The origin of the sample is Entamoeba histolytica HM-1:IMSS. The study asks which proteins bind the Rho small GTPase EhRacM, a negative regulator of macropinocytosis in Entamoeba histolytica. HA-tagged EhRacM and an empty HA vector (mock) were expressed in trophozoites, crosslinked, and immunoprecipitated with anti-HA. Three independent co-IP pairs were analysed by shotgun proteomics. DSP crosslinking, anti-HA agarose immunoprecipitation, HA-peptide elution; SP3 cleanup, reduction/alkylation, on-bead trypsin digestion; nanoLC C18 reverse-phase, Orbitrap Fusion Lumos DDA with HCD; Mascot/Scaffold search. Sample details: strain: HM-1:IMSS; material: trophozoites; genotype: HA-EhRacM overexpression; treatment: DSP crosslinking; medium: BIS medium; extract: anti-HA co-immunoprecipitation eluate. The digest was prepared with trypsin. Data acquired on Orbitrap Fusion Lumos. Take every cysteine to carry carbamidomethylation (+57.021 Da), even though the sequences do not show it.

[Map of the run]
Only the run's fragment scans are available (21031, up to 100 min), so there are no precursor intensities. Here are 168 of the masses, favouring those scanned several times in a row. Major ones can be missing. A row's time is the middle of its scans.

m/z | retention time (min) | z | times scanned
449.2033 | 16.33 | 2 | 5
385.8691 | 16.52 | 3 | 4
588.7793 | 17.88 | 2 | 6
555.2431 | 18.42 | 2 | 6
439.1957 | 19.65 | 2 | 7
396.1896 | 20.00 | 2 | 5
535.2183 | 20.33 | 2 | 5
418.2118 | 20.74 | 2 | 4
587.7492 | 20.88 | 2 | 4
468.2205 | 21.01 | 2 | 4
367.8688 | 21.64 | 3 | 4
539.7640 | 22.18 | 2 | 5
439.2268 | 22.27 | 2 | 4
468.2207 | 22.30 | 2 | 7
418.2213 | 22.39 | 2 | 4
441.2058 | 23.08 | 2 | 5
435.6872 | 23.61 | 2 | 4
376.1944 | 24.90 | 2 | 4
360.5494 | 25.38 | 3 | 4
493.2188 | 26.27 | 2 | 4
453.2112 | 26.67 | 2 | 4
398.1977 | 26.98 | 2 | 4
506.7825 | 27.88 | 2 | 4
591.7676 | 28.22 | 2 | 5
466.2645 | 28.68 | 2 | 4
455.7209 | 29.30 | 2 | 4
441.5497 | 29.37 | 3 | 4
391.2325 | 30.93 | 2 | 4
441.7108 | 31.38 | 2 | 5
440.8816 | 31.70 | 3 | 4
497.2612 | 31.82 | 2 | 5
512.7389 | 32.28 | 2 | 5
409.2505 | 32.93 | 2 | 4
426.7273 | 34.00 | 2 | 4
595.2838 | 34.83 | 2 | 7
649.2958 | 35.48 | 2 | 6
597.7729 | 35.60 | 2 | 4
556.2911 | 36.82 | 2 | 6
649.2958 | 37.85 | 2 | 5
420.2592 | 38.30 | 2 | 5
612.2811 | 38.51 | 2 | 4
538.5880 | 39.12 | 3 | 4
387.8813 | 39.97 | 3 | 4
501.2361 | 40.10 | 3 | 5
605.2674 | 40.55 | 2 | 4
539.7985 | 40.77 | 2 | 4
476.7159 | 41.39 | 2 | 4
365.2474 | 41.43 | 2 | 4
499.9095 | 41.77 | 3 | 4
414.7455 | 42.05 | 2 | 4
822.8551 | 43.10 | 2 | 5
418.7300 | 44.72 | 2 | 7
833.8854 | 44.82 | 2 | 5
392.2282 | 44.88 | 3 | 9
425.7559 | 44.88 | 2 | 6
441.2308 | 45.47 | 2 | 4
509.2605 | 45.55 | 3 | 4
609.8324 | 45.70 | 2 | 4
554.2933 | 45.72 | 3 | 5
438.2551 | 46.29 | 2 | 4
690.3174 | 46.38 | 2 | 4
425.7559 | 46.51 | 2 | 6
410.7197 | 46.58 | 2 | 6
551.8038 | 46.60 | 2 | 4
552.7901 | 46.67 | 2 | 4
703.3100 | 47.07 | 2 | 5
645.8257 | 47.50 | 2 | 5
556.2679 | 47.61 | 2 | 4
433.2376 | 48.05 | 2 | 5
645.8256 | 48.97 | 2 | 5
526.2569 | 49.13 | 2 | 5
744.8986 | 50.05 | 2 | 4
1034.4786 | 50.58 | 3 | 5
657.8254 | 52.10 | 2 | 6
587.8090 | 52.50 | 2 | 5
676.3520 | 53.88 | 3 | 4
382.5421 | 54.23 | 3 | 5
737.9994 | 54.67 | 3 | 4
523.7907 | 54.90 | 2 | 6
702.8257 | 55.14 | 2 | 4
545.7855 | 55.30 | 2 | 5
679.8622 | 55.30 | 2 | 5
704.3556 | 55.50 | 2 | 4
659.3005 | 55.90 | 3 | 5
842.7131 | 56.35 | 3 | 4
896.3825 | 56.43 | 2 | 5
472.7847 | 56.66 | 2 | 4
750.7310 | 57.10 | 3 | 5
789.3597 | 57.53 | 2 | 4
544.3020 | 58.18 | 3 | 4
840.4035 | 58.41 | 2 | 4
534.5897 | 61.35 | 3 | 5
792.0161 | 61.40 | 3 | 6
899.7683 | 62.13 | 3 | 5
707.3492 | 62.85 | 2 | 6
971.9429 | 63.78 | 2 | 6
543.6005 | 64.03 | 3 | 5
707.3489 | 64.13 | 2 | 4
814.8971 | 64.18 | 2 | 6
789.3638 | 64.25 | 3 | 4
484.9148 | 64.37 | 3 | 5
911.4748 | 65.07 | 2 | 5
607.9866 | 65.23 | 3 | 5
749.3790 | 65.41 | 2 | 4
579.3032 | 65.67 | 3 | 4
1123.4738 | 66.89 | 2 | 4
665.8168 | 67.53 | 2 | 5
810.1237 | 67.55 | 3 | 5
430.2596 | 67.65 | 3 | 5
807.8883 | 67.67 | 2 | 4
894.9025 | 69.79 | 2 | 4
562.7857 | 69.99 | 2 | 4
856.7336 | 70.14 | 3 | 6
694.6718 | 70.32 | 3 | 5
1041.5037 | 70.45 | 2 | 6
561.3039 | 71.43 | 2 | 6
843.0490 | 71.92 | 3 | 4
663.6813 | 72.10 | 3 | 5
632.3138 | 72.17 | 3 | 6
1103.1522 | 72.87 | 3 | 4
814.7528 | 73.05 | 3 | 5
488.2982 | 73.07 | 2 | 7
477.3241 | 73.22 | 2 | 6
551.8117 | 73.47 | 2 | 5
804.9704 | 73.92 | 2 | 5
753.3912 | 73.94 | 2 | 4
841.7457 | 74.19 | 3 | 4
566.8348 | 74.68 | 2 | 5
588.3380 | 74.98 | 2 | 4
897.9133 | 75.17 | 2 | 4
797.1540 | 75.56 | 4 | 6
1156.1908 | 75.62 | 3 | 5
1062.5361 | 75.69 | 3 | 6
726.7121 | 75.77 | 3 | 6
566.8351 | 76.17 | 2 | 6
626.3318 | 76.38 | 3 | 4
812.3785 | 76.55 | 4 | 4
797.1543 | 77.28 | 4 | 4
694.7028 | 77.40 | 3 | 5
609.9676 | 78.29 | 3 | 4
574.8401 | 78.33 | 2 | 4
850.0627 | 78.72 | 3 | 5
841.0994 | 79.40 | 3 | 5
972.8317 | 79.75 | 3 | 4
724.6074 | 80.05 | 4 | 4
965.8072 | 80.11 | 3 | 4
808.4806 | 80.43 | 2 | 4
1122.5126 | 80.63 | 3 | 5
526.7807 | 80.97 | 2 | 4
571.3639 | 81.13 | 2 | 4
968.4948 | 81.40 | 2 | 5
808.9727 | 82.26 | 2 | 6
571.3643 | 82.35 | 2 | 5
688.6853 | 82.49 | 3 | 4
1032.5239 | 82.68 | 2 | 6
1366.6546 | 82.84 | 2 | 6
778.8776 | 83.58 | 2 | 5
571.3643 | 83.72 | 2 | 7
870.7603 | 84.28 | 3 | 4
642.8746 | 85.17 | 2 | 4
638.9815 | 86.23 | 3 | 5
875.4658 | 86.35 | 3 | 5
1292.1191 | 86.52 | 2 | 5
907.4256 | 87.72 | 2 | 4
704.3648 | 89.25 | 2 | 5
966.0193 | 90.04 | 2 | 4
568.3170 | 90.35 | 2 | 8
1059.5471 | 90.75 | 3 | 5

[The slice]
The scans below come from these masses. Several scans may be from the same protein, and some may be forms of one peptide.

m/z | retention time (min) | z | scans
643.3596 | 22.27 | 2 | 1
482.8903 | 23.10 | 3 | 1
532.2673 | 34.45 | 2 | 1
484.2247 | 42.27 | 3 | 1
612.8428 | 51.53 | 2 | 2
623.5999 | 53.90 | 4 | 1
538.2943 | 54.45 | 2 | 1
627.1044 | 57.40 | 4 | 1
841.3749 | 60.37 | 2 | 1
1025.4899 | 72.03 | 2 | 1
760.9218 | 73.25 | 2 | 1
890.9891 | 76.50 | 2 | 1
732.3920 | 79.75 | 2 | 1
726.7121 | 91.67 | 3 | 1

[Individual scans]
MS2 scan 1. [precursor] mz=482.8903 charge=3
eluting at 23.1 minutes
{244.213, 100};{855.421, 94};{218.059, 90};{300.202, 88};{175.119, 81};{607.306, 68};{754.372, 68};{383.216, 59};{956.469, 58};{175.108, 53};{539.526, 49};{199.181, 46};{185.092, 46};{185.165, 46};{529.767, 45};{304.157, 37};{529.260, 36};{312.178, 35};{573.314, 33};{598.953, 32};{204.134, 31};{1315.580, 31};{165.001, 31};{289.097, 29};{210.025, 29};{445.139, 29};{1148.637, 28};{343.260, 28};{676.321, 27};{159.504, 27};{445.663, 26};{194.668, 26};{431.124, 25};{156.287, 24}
Best candidate: CGATTTTFSHAHR (high, 99%)
Source protein: Small ribosomal subunit protein eS27 (RPS27, P38654)
Annotated peaks:
175.119 → y1
218.059 → b2
289.097 → b3
304.157 → y5²⁺
312.178 → y2
383.216 → y3
529.260 → y9²⁺
607.306 → y5
754.372 → y6
855.421 → y7
956.469 → y8

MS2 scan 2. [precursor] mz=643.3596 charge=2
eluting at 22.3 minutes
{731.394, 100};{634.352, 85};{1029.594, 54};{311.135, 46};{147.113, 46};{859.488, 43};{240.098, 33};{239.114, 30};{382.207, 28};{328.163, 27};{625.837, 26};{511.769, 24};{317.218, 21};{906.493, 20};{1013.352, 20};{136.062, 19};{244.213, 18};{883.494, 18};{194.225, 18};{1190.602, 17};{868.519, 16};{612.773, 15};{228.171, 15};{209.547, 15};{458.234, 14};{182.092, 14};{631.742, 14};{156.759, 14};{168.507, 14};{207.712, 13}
Best candidate: QQAVKPSTEAVK (high, 99%)
Source protein: 40S ribosomal protein S26 (EHI_105180, C4M123)
Annotated peaks:
147.113 → y1
228.171 → y2-H2O
239.114 → b2-H2O
240.098 → b2-NH3
311.135 → b3-NH3
317.218 → y3
328.163 → b3
511.769 → b10-H2O²⁺
731.394 → y7
859.488 → y8
1029.594 → y10

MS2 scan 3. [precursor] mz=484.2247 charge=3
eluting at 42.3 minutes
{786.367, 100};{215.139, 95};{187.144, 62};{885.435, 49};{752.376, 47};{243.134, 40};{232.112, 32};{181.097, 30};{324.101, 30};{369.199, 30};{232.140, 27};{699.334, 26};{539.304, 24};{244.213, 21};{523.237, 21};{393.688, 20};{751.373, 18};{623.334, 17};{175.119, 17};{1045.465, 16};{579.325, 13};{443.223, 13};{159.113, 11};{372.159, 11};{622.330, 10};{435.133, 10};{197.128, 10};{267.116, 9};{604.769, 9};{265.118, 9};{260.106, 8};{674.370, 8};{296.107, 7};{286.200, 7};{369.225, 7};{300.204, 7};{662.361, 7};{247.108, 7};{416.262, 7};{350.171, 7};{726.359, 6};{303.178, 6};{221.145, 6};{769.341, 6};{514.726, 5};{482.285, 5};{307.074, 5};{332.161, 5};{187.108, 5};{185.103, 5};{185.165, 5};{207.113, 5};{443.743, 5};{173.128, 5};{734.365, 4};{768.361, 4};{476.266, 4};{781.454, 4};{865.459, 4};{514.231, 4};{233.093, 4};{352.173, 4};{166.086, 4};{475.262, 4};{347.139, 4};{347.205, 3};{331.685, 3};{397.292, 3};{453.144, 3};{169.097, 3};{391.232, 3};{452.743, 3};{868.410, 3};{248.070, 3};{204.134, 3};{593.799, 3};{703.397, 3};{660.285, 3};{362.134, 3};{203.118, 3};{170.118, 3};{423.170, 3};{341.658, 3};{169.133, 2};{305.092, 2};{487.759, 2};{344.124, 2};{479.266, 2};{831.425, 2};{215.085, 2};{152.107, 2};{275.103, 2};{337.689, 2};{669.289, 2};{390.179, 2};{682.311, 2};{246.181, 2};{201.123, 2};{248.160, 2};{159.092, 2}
Best candidate: LEYCVSCGIHGR (high, 99%)
Source protein: 40S ribosomal protein S26 (EHI_105180, C4M123)
Annotated peaks:
159.113 → VS-CO internal
169.097 → VS-H2O internal
175.119 → y1
185.103 → y3²⁺
187.108 → VS internal
215.139 → a2
232.112 → CV-CO internal
232.140 → y2
243.134 → b2
248.070 → SC internal
260.106 → CV internal
296.107 → YC-CO internal
305.092 → SCG internal
324.101 → YC internal
341.658 → y6-NH3²⁺
347.139 → CVS internal
350.171 → y6²⁺
352.173 → y3-NH3
369.199 → y3
393.688 → y7²⁺
423.170 → YCV internal
435.133 → EYC-H2O internal
443.223 → y8²⁺
453.144 → EYC internal
482.285 → y4
514.231 → y9-H2O²⁺
514.726 → y9-NH3²⁺
523.237 → y9²⁺
539.304 → y5
604.769 → y10²⁺
660.285 → y11-H2O²⁺
669.289 → y11²⁺
682.311 → y6-NH3
699.334 → y6
768.361 → y7-H2O
769.341 → y7-NH3
786.367 → y7
868.410 → y8-NH3
885.435 → y8
1045.465 → y9
Likely co-fragmented peptide: TLEFQTAR [z=2] - y3 347.205, y4 475.262, y5 622.330, y6 751.373

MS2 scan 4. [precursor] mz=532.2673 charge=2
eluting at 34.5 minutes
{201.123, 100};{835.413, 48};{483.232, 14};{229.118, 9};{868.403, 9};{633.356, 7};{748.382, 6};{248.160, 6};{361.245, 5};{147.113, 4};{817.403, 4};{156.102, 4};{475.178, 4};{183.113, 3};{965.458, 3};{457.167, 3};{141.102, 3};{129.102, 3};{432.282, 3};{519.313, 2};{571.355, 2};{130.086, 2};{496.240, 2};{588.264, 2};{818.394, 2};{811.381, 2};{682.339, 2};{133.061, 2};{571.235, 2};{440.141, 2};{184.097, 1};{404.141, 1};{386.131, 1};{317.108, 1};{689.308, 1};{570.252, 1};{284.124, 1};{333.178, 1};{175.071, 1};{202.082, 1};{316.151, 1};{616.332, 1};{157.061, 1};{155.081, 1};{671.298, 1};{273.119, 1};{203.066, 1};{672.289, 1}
Best candidate: DISDNSALTK (high, 99%)
Source protein: 40S ribosomal protein S26 (EHI_105180, C4M123)
Annotated peaks:
129.102 → y1-H2O
130.086 → y1-NH3
147.113 → y1
175.071 → SD-CO internal
201.123 → a2
202.082 → NS internal
203.066 → SD internal
229.118 → b2
248.160 → y2
273.119 → NSA internal
316.151 → b3
317.108 → SDN internal
361.245 → y3
404.141 → SDNS internal
432.282 → y4
519.313 → y5
616.332 → y6-NH3
633.356 → y6
748.382 → y7
817.403 → y8-H2O
818.394 → y8-NH3
835.413 → y8

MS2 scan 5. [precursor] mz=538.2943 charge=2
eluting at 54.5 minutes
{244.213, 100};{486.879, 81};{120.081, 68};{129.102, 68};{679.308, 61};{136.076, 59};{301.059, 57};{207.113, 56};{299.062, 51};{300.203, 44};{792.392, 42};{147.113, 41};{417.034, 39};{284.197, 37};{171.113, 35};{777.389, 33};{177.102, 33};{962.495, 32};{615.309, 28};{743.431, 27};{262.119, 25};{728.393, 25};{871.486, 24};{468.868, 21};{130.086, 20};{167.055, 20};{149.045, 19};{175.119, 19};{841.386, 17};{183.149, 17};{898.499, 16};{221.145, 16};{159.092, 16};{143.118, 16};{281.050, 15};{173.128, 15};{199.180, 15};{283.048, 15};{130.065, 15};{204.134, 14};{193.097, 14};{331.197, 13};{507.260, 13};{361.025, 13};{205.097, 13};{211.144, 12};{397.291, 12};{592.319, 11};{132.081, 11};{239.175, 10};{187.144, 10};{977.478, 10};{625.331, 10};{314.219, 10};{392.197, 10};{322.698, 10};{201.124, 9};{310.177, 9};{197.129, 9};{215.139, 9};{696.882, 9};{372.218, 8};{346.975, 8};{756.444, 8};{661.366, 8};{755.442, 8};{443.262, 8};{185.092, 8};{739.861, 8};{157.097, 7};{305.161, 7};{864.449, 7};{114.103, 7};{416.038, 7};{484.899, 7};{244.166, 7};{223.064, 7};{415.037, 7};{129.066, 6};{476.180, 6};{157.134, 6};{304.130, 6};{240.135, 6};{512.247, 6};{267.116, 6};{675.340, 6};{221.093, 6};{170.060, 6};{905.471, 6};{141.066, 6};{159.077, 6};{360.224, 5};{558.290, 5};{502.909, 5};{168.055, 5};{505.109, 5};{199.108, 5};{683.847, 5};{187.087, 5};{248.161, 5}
Best candidate: IGLLGDM[+15.9949]GVGK (high, 99%)
Source protein: Rab family GTPase (EHI_133100, A0A8U0WPV5)
Annotated peaks:
129.102 → y1-H2O
130.086 → y1-NH3
143.118 → a2
147.113 → y1
171.113 → b2
204.134 → y2
284.197 → b3
360.224 → y4
443.262 → y5-CH4SO
507.260 → y5
558.290 → y6-CH4SO
615.309 → y7-CH4SO
679.308 → y7
728.393 → y8-CH4SO
792.392 → y8
898.499 → y10-CH4SO
905.471 → y9
962.495 → y10

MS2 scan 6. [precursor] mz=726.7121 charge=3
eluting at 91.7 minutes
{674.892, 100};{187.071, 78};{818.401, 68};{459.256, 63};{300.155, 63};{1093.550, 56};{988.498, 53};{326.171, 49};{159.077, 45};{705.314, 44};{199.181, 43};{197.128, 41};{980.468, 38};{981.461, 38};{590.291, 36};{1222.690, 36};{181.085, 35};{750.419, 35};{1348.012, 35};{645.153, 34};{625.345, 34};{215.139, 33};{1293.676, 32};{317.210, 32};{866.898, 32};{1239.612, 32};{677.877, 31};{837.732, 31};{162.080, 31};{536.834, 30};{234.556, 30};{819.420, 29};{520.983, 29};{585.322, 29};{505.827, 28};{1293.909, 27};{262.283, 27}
Best candidate: DAIIETIESILDDYKPSQK (fairly high, 90%)
Source protein: Sec7 domain protein (EHI_026380, C4M5V4)
Annotated peaks:
159.077 → a2
187.071 → b2
300.155 → b3
459.256 → y4
750.419 → y6
980.468 → y8
1093.550 → y9
1293.676 → y11

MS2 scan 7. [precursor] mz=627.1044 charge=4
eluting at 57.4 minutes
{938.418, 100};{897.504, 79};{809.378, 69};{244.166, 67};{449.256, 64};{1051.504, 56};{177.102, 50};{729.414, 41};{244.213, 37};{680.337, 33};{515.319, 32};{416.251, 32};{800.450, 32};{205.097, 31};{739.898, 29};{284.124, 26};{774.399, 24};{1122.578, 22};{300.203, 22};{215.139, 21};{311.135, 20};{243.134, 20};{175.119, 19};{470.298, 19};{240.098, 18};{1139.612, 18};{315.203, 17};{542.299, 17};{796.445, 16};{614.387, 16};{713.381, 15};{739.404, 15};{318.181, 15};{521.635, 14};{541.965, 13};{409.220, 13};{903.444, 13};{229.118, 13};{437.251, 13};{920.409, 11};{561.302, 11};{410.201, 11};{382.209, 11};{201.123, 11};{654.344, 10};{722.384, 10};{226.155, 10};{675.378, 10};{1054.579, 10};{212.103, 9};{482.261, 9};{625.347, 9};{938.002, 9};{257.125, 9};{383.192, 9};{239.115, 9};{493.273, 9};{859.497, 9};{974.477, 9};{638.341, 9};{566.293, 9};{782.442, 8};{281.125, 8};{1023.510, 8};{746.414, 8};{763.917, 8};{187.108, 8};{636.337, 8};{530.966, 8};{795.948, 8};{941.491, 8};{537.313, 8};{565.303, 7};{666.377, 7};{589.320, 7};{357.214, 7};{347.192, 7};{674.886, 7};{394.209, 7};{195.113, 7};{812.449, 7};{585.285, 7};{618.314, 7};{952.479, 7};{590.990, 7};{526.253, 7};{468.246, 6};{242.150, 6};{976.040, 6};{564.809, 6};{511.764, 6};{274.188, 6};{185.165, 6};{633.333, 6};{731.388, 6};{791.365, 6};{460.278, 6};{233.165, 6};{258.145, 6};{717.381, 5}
Best candidate: QQAVKPSTEAVKVEIPADVVTAPK (high, 99%)
Source protein: a variant or close relative of 40S ribosomal protein S26 (EHI_105180, C4M123)
Annotated peaks:
201.123 → VT internal
215.139 → EI-CO internal
226.155 → y2-H2O
229.118 → VE internal
239.115 → b2-H2O
240.098 → b2-NH3
243.134 → EI internal
244.166 → y2
257.125 → b2
284.124 → PAD internal
311.135 → b3-NH3
315.203 → y3
318.181 → b6-NH3²⁺
357.214 → KVE internal
383.192 → PADV internal
409.220 → b4-H2O
410.201 → b4-NH3
416.251 → y4
449.256 → y9²⁺
470.298 → KVEI internal
482.261 → PADVV internal
511.764 → b10-H2O²⁺
515.319 → y5
537.313 → b5-H2O
561.302 → b11-H2O²⁺
585.285 → PSTEAV internal
614.387 → y6
625.347 → b12-H2O²⁺
674.886 → b13-H2O²⁺
675.378 → b13-NH3²⁺
722.384 → b7-NH3
729.414 → y7
739.404 → b7
739.898 → b14-NH3²⁺
782.442 → y8-H2O
795.948 → b15-H2O²⁺
796.445 → b15-NH3²⁺
800.450 → y8
897.504 → y9
938.002 → b18-NH3²⁺
952.479 → b9-NH3
976.040 → y19²⁺
1023.510 → b10-NH3
1122.578 → b11-NH3
1139.612 → b11

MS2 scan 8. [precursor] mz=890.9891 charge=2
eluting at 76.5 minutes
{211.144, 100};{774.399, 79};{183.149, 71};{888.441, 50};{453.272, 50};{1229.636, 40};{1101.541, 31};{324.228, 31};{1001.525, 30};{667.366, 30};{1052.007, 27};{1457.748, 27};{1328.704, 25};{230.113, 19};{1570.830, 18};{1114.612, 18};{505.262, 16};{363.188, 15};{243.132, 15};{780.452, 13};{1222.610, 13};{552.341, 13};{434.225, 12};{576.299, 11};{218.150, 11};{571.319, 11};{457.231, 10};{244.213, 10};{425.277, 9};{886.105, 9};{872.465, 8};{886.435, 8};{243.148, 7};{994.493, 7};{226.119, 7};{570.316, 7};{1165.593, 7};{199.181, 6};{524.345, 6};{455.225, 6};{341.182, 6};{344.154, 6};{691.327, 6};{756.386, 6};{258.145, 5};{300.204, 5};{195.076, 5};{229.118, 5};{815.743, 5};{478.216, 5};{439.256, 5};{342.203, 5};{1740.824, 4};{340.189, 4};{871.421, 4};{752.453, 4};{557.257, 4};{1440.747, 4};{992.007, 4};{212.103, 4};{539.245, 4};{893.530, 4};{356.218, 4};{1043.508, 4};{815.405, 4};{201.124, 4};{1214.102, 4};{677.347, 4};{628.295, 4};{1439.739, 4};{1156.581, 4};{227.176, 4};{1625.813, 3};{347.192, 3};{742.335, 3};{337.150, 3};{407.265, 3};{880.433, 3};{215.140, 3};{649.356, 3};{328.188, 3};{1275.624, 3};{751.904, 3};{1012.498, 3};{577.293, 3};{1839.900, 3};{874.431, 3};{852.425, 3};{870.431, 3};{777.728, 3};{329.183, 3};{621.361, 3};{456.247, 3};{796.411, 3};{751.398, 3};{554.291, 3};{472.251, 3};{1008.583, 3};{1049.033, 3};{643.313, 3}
Best candidate: PLIEVDLLNPTAASEAK (high, 99%)
Source protein: Small ribosomal subunit protein eS27 (RPS27, P38654)
Annotated peaks:
183.149 → a2
199.181 → LI-CO internal
201.124 → y2-NH3
211.144 → b2
212.103 → NP internal
215.140 → IE-CO internal
218.150 → y2
227.176 → LI internal
229.118 → EV internal
230.113 → AAS internal
243.132 → IE internal
324.228 → b3
328.188 → VDL internal
329.183 → y3-H2O
341.182 → PTAA internal
342.203 → IEV internal
347.192 → y3
356.218 → LIE internal
425.277 → a4
434.225 → y4
453.272 → b4
456.247 → DLLN internal
457.231 → IEVD internal
505.262 → y5
524.345 → a5
552.341 → b5
557.257 → PTAASE internal
576.299 → y6
649.356 → b6-H2O
667.366 → b6
677.347 → y7
752.453 → a7
756.386 → y8-H2O
774.399 → y8
780.452 → b7
870.431 → y9-H2O
871.421 → y9-NH3
888.441 → y9
893.530 → b8
1001.525 → y10
1114.612 → y11
1229.636 → y12
1328.704 → y13
1439.739 → y14-H2O
1440.747 → y14-H2O+i
1457.748 → y14
1570.830 → y15

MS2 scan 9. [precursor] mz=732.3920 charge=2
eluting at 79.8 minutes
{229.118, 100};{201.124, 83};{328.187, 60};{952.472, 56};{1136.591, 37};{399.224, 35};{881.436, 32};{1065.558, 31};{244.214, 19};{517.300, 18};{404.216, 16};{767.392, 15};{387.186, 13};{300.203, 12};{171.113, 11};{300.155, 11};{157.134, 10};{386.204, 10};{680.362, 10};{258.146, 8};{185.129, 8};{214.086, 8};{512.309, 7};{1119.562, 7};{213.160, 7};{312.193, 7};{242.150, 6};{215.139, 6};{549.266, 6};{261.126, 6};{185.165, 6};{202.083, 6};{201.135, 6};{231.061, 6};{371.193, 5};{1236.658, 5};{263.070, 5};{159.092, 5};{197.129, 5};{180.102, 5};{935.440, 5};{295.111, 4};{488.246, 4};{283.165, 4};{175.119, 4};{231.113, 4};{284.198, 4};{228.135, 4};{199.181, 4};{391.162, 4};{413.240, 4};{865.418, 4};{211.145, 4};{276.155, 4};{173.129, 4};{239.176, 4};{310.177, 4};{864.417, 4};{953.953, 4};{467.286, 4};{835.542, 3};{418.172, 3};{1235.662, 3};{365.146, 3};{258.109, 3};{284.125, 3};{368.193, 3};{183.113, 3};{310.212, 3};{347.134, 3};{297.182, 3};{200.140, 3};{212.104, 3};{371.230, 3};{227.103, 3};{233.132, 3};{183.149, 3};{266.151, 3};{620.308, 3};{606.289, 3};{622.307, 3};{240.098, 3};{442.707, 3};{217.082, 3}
Best candidate: DLVALANSYLQEK (high, 99%)
Source protein: Sec7 domain protein (EHI_026380, C4M5V4)
Annotated peaks:
157.134 → AL-CO internal
171.113 → VA internal
185.129 → AL internal
185.165 → LV-CO internal
201.124 → a2
202.083 → NS internal
213.160 → LV internal
229.118 → b2
240.098 → QE-H2O internal
242.150 → LQ internal
258.109 → QE internal
258.146 → y2-H2O
276.155 → y2
284.198 → LVA internal
310.177 → b3-H2O
328.187 → b3
347.134 → NSY-H2O internal
365.146 → NSY internal
371.193 → LQE internal
371.230 → a4
386.204 → y3-H2O
387.186 → y3-NH3
399.224 → b4
404.216 → y3
512.309 → b5
517.300 → y4
680.362 → y5
767.392 → y6
864.417 → y7-NH3
865.418 → y7-NH3+i
881.436 → y7
935.440 → y8-NH3
952.472 → y8
1065.558 → y9
1119.562 → y10-NH3
1136.591 → y10
1235.662 → y11
1236.658 → y11+i

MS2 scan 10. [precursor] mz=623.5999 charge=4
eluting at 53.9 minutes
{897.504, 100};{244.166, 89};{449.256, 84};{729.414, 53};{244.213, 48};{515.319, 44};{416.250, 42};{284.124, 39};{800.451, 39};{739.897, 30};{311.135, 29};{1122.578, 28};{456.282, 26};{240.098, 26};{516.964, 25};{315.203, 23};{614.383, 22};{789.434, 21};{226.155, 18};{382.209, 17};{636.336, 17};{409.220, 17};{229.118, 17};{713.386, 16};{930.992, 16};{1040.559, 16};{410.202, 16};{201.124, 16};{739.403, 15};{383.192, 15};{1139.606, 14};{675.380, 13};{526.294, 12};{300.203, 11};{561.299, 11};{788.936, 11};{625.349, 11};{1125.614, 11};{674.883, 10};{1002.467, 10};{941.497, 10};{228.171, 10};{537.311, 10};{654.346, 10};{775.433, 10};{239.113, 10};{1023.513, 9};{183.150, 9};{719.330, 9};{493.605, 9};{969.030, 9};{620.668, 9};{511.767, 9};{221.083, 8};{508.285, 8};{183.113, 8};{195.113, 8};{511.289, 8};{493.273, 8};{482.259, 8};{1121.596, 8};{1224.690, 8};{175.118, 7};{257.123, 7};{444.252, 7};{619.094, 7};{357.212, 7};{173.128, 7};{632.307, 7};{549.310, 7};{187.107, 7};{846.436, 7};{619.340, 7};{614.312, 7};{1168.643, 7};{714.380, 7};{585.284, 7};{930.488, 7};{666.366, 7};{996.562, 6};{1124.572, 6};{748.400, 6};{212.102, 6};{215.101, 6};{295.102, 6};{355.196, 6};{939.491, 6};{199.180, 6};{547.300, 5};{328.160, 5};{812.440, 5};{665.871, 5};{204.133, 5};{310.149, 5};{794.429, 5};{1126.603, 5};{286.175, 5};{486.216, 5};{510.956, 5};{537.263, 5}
Best candidate: QQAVKPSTEAVKVEVPADVVTAPK (high, 99%)
Source protein: 40S ribosomal protein S26 (EHI_105180, C4M123)
Annotated peaks:
173.128 → VT-CO internal
183.113 → VT-H2O internal
187.107 → DV-CO internal
201.124 → VT internal
215.101 → DV internal
226.155 → y2-H2O
228.171 → VK internal
229.118 → VE internal
239.113 → b2-H2O
240.098 → b2-NH3
244.166 → y2
257.123 → b2
284.124 → PAD internal
310.149 → b3-H2O
311.135 → b3-NH3
315.203 → y3
328.160 → b3
357.212 → KVE internal
383.192 → VPAD internal
409.220 → b4-H2O
410.202 → b4-NH3
416.250 → y4
449.256 → y9²⁺
456.282 → VKVE internal
482.259 → PADVV internal
486.216 → PSTEA internal
511.767 → b10-H2O²⁺
515.319 → y5
537.311 → b5-H2O
561.299 → b11-H2O²⁺
585.284 → PSTEAV internal
614.383 → y6
619.094 → precursor-H2O⁴⁺
619.340 → precursor-NH3⁴⁺
625.349 → b12-H2O²⁺
674.883 → b13-H2O²⁺
675.380 → b13-NH3²⁺
729.414 → y7
739.403 → b7
739.897 → b14-NH3²⁺
748.400 → b14²⁺
788.936 → b15-H2O²⁺
789.434 → b15-NH3²⁺
800.451 → y8
897.504 → y9
930.488 → b18-H2O²⁺
930.992 → b18-NH3²⁺
939.491 → b18²⁺
969.030 → y19²⁺
996.562 → y10
1023.513 → b10-NH3
1121.596 → b11-H2O
1122.578 → b11-NH3
1125.614 → y11
1139.606 → b11
1224.690 → y12

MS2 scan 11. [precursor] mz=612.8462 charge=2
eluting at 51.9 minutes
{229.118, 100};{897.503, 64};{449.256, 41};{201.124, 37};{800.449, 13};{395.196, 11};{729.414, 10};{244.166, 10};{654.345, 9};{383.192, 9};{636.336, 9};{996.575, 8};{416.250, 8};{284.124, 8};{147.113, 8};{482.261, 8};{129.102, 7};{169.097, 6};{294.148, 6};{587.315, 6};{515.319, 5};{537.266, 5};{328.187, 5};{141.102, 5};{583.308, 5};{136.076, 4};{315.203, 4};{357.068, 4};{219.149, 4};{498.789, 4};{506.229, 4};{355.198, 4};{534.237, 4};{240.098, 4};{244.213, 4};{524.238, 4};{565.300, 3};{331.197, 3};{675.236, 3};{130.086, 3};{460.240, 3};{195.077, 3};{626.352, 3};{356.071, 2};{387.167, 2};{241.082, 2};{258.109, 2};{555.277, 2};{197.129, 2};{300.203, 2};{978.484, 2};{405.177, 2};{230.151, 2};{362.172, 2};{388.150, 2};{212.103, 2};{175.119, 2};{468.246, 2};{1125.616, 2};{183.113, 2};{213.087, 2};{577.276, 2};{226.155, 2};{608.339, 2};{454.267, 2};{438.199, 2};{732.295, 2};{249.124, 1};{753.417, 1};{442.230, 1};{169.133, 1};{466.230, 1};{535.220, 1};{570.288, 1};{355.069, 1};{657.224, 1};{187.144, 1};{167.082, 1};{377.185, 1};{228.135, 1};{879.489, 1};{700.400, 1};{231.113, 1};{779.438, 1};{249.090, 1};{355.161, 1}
Compared with scan 10, this peptide measures about 1266.69 Da lighter. Shared peaks include that scan's y4, y5, y7, y8, y9, y9²⁺, y10 and y11.
Best candidate: VEVPADVVTAPK (high, 99%)
Source protein: 40S ribosomal protein S26 (EHI_105180, C4M123)
Annotated peaks:
129.102 → y1-H2O
130.086 → y1-NH3
141.102 → PA-CO internal
147.113 → y1
169.097 → PA internal
169.133 → VP-CO internal
197.129 → VP internal
201.124 → a2
226.155 → y2-H2O
229.118 → b2
244.166 → y2
284.124 → PAD internal
315.203 → y3
328.187 → b3
383.192 → VPAD internal
416.250 → y4
449.256 → y9²⁺
482.261 → PADVV internal
498.789 → y10²⁺
515.319 → y5
583.308 → PADVVT internal
729.414 → y7
800.449 → y8
879.489 → y9-H2O
897.503 → y9
996.575 → y10
1125.616 → y11

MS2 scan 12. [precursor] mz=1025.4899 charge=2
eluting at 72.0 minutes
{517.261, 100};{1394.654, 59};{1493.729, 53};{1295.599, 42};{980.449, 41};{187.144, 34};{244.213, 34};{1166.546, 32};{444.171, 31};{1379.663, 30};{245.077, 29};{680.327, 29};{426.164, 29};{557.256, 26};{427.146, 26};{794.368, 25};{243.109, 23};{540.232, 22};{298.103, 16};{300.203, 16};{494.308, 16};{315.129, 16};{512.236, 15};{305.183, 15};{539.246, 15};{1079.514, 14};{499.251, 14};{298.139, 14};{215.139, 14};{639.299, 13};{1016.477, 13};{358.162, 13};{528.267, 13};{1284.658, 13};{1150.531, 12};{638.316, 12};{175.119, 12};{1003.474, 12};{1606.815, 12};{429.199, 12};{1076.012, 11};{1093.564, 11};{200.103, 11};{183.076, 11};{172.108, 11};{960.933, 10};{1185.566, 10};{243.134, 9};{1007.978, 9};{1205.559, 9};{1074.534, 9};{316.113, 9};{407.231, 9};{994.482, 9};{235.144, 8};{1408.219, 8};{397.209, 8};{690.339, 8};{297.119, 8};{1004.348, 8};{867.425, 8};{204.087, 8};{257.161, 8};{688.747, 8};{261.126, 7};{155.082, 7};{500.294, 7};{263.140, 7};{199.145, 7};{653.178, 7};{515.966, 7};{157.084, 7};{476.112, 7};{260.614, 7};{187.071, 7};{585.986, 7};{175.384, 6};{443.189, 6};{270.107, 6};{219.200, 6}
Best candidate: QADEIVVESVWNYPDGTK (high, 99%)
Source protein: CBM20 domain-containing protein (EHI_107050, C4M146)
Annotated peaks:
172.108 → a2
183.076 → b2-NH3
187.071 → AD internal
199.145 → VV internal
200.103 → b2
215.139 → EI-CO internal
243.134 → EI internal
245.077 → DE internal
270.107 → PDG internal
297.119 → b3-H2O
298.103 → b3-NH3
305.183 → y3
315.129 → b3
316.113 → ADE internal
358.162 → DEI internal
426.164 → b4-H2O
427.146 → b4-NH3
429.199 → ADEI internal
444.171 → b4
499.251 → y5-H2O
517.261 → y5
539.246 → b5-H2O
540.232 → b5-NH3
557.256 → b5
638.316 → b6-H2O
639.299 → b6-NH3
680.327 → y6
794.368 → y7
980.449 → y8
1016.477 → precursor-H2O²⁺
1079.514 → y9
1166.546 → y10
1295.599 → y11
1394.654 → y12
1493.729 → y13
1606.815 → y14

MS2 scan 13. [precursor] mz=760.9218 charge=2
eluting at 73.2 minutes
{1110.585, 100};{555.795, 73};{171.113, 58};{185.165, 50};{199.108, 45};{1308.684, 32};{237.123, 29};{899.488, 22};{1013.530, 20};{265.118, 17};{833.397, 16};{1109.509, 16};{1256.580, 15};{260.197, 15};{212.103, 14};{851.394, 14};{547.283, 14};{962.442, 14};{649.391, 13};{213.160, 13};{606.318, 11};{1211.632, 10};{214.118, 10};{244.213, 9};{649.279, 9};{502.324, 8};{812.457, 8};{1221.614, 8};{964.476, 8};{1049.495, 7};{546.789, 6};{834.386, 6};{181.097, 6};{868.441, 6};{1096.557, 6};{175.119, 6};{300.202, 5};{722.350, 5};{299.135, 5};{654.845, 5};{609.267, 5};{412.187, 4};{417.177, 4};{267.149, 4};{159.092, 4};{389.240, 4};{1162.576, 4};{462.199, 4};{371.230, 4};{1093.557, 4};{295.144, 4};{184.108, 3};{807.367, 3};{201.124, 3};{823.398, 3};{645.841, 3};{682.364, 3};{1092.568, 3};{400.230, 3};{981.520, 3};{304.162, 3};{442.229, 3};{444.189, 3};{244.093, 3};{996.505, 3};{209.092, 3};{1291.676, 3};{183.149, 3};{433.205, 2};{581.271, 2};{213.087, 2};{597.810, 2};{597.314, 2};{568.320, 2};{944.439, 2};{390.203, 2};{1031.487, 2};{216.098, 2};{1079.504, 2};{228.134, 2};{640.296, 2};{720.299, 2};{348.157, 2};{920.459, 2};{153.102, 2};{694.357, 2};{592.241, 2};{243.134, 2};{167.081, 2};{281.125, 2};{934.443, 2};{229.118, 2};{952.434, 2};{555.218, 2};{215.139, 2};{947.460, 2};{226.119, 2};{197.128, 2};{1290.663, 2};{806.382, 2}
Best candidate: LVPTPNSYFLEIK (high, 99%)
Source protein: Small ribosomal subunit protein eS27 (RPS27, P38654)
Annotated peaks:
171.113 → PT-CO internal
181.097 → PT-H2O internal
184.108 → PN-CO internal
185.165 → a2
197.128 → VP internal
199.108 → PT internal
212.103 → PN internal
213.160 → b2
215.139 → LE-CO internal
243.134 → LE internal
260.197 → y2
281.125 → PNS-H2O internal
299.135 → PNS internal
371.230 → y3-H2O
389.240 → y3
390.203 → FLE internal
462.199 → PNSY internal
502.324 → y4
546.789 → y9-H2O²⁺
547.283 → y9-NH3²⁺
555.795 → y9²⁺
597.314 → y10-H2O²⁺
597.810 → y10-NH3²⁺
606.318 → y10²⁺
609.267 → PNSYF internal
645.841 → y11-H2O²⁺
649.391 → y5
654.845 → y11²⁺
722.350 → PNSYFL internal
812.457 → y6
899.488 → y7
996.505 → y8-NH3
1013.530 → y8
1092.568 → y9-H2O
1093.557 → y9-NH3
1110.585 → y9
1211.632 → y10
1290.663 → y11-H2O
1291.676 → y11-H2O+i
1308.684 → y11

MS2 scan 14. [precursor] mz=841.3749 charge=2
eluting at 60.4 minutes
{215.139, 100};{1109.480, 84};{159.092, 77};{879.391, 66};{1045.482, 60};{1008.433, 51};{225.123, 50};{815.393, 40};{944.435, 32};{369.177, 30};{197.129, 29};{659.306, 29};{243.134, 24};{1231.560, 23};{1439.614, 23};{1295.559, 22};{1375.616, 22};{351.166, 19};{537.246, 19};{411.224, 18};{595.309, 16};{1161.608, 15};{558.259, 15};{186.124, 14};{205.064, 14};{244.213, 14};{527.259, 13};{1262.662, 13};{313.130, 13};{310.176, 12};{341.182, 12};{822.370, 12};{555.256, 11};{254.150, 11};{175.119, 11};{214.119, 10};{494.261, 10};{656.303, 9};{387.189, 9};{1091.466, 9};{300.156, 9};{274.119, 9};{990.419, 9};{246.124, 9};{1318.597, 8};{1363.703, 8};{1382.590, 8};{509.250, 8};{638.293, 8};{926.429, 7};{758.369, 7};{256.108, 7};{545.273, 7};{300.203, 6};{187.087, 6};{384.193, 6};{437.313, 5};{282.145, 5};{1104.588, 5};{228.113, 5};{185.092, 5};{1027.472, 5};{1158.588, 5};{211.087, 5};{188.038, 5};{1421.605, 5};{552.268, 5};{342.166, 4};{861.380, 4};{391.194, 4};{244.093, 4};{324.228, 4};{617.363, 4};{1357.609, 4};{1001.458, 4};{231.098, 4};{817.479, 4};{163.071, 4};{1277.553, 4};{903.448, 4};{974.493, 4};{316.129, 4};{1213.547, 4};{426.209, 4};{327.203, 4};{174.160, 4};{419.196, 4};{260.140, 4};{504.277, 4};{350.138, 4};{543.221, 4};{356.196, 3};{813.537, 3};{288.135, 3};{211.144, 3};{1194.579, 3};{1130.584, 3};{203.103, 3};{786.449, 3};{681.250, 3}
Best candidate: ELGSWTEGYTM[+15.9949]TYK (high, 99%)
Source protein: CBM20 domain-containing protein (EHI_107050, C4M146)
Annotated peaks:
159.092 → immonium W
203.103 → TE-CO internal
215.139 → a2
225.123 → b2-H2O
231.098 → TE internal
243.134 → b2
246.124 → SW-CO internal
256.108 → SW-H2O internal
260.140 → WT-CO internal
274.119 → SW internal
282.145 → b3-H2O
288.135 → WT internal
300.156 → b3
310.176 → y2
350.138 → TM[+15.9949]T internal
369.177 → b4-H2O
387.189 → b4
411.224 → y3
494.261 → y4-CH4SO
555.256 → b5-H2O
558.259 → y4
595.309 → y5-CH4SO
656.303 → b6-H2O
659.306 → y5
758.369 → y6-CH4SO
815.393 → y7-CH4SO
822.370 → y6
861.380 → y7-H2O
879.391 → y7
944.435 → y8-CH4SO
990.419 → y8-H2O
1008.433 → y8
1045.482 → y9-CH4SO
1091.466 → y9-H2O
1109.480 → y9
1231.560 → y10-CH4SO
1277.553 → y10-H2O
1295.559 → y10
1318.597 → y11-CH4SO
1375.616 → y12-CH4SO
1382.590 → y11
1421.605 → y12-H2O
1439.614 → y12

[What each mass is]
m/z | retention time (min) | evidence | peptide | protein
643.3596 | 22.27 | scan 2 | QQAVKPSTEAVK | 40S ribosomal protein S26 (C4M123)
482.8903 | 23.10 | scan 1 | CGATTTTFSHAHR | RPS27
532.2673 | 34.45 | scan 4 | DISDNSALTK | 40S ribosomal protein S26 (C4M123)
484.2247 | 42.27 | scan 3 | LEYCVSCGIHGR | 40S ribosomal protein S26 (C4M123)
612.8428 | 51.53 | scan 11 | VEVPADVVTAPK | 40S ribosomal protein S26 (C4M123)
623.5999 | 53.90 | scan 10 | QQAVKPSTEAVKVEVPADVVTAPK | 40S ribosomal protein S26 (C4M123)
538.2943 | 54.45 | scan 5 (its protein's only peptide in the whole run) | IGLLGDM[+15.9949]GVGK | Rab family GTPase (A0A8U0WPV5) (rests on one peptide)
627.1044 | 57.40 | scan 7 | QQAVKPSTEAVKVEIPADVVTAPK | a variant or close relative of 40S ribosomal protein S26 (C4M123)
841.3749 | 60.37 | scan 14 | ELGSWTEGYTM[+15.9949]TYK | CBM20 domain-containing protein (C4M146)
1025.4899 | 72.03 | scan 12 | QADEIVVESVWNYPDGTK | CBM20 domain-containing protein (C4M146)
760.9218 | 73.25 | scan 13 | LVPTPNSYFLEIK | RPS27
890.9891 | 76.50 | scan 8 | PLIEVDLLNPTAASEAK | RPS27
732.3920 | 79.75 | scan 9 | DLVALANSYLQEK | Sec7 domain protein (C4M5V4)
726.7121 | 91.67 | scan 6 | DAIIETIESILDDYKPSQK | Sec7 domain protein (C4M5V4)

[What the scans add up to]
- Scans 1, 8 and 13: 3 peptides of Small ribosomal subunit protein eS27 (RPS27, P38654). These scans cover residues 2-18, 25-37 and 41-53 of its 84 residues.
- Scans 2, 3, 4, 7, 10 and 11: 6 peptides of 40S ribosomal protein S26 (EHI_105180, C4M123) or of its close relatives.
- Scans 6 and 9: 2 peptides of Sec7 domain protein (EHI_026380, C4M5V4). These scans cover residues 963-981 and 1045-1057 of its 1396 residues.
- Scans 12 and 14: 2 peptides of CBM20 domain-containing protein (EHI_107050, C4M146). These scans cover residues 26-39 and 84-101 of its 125 residues.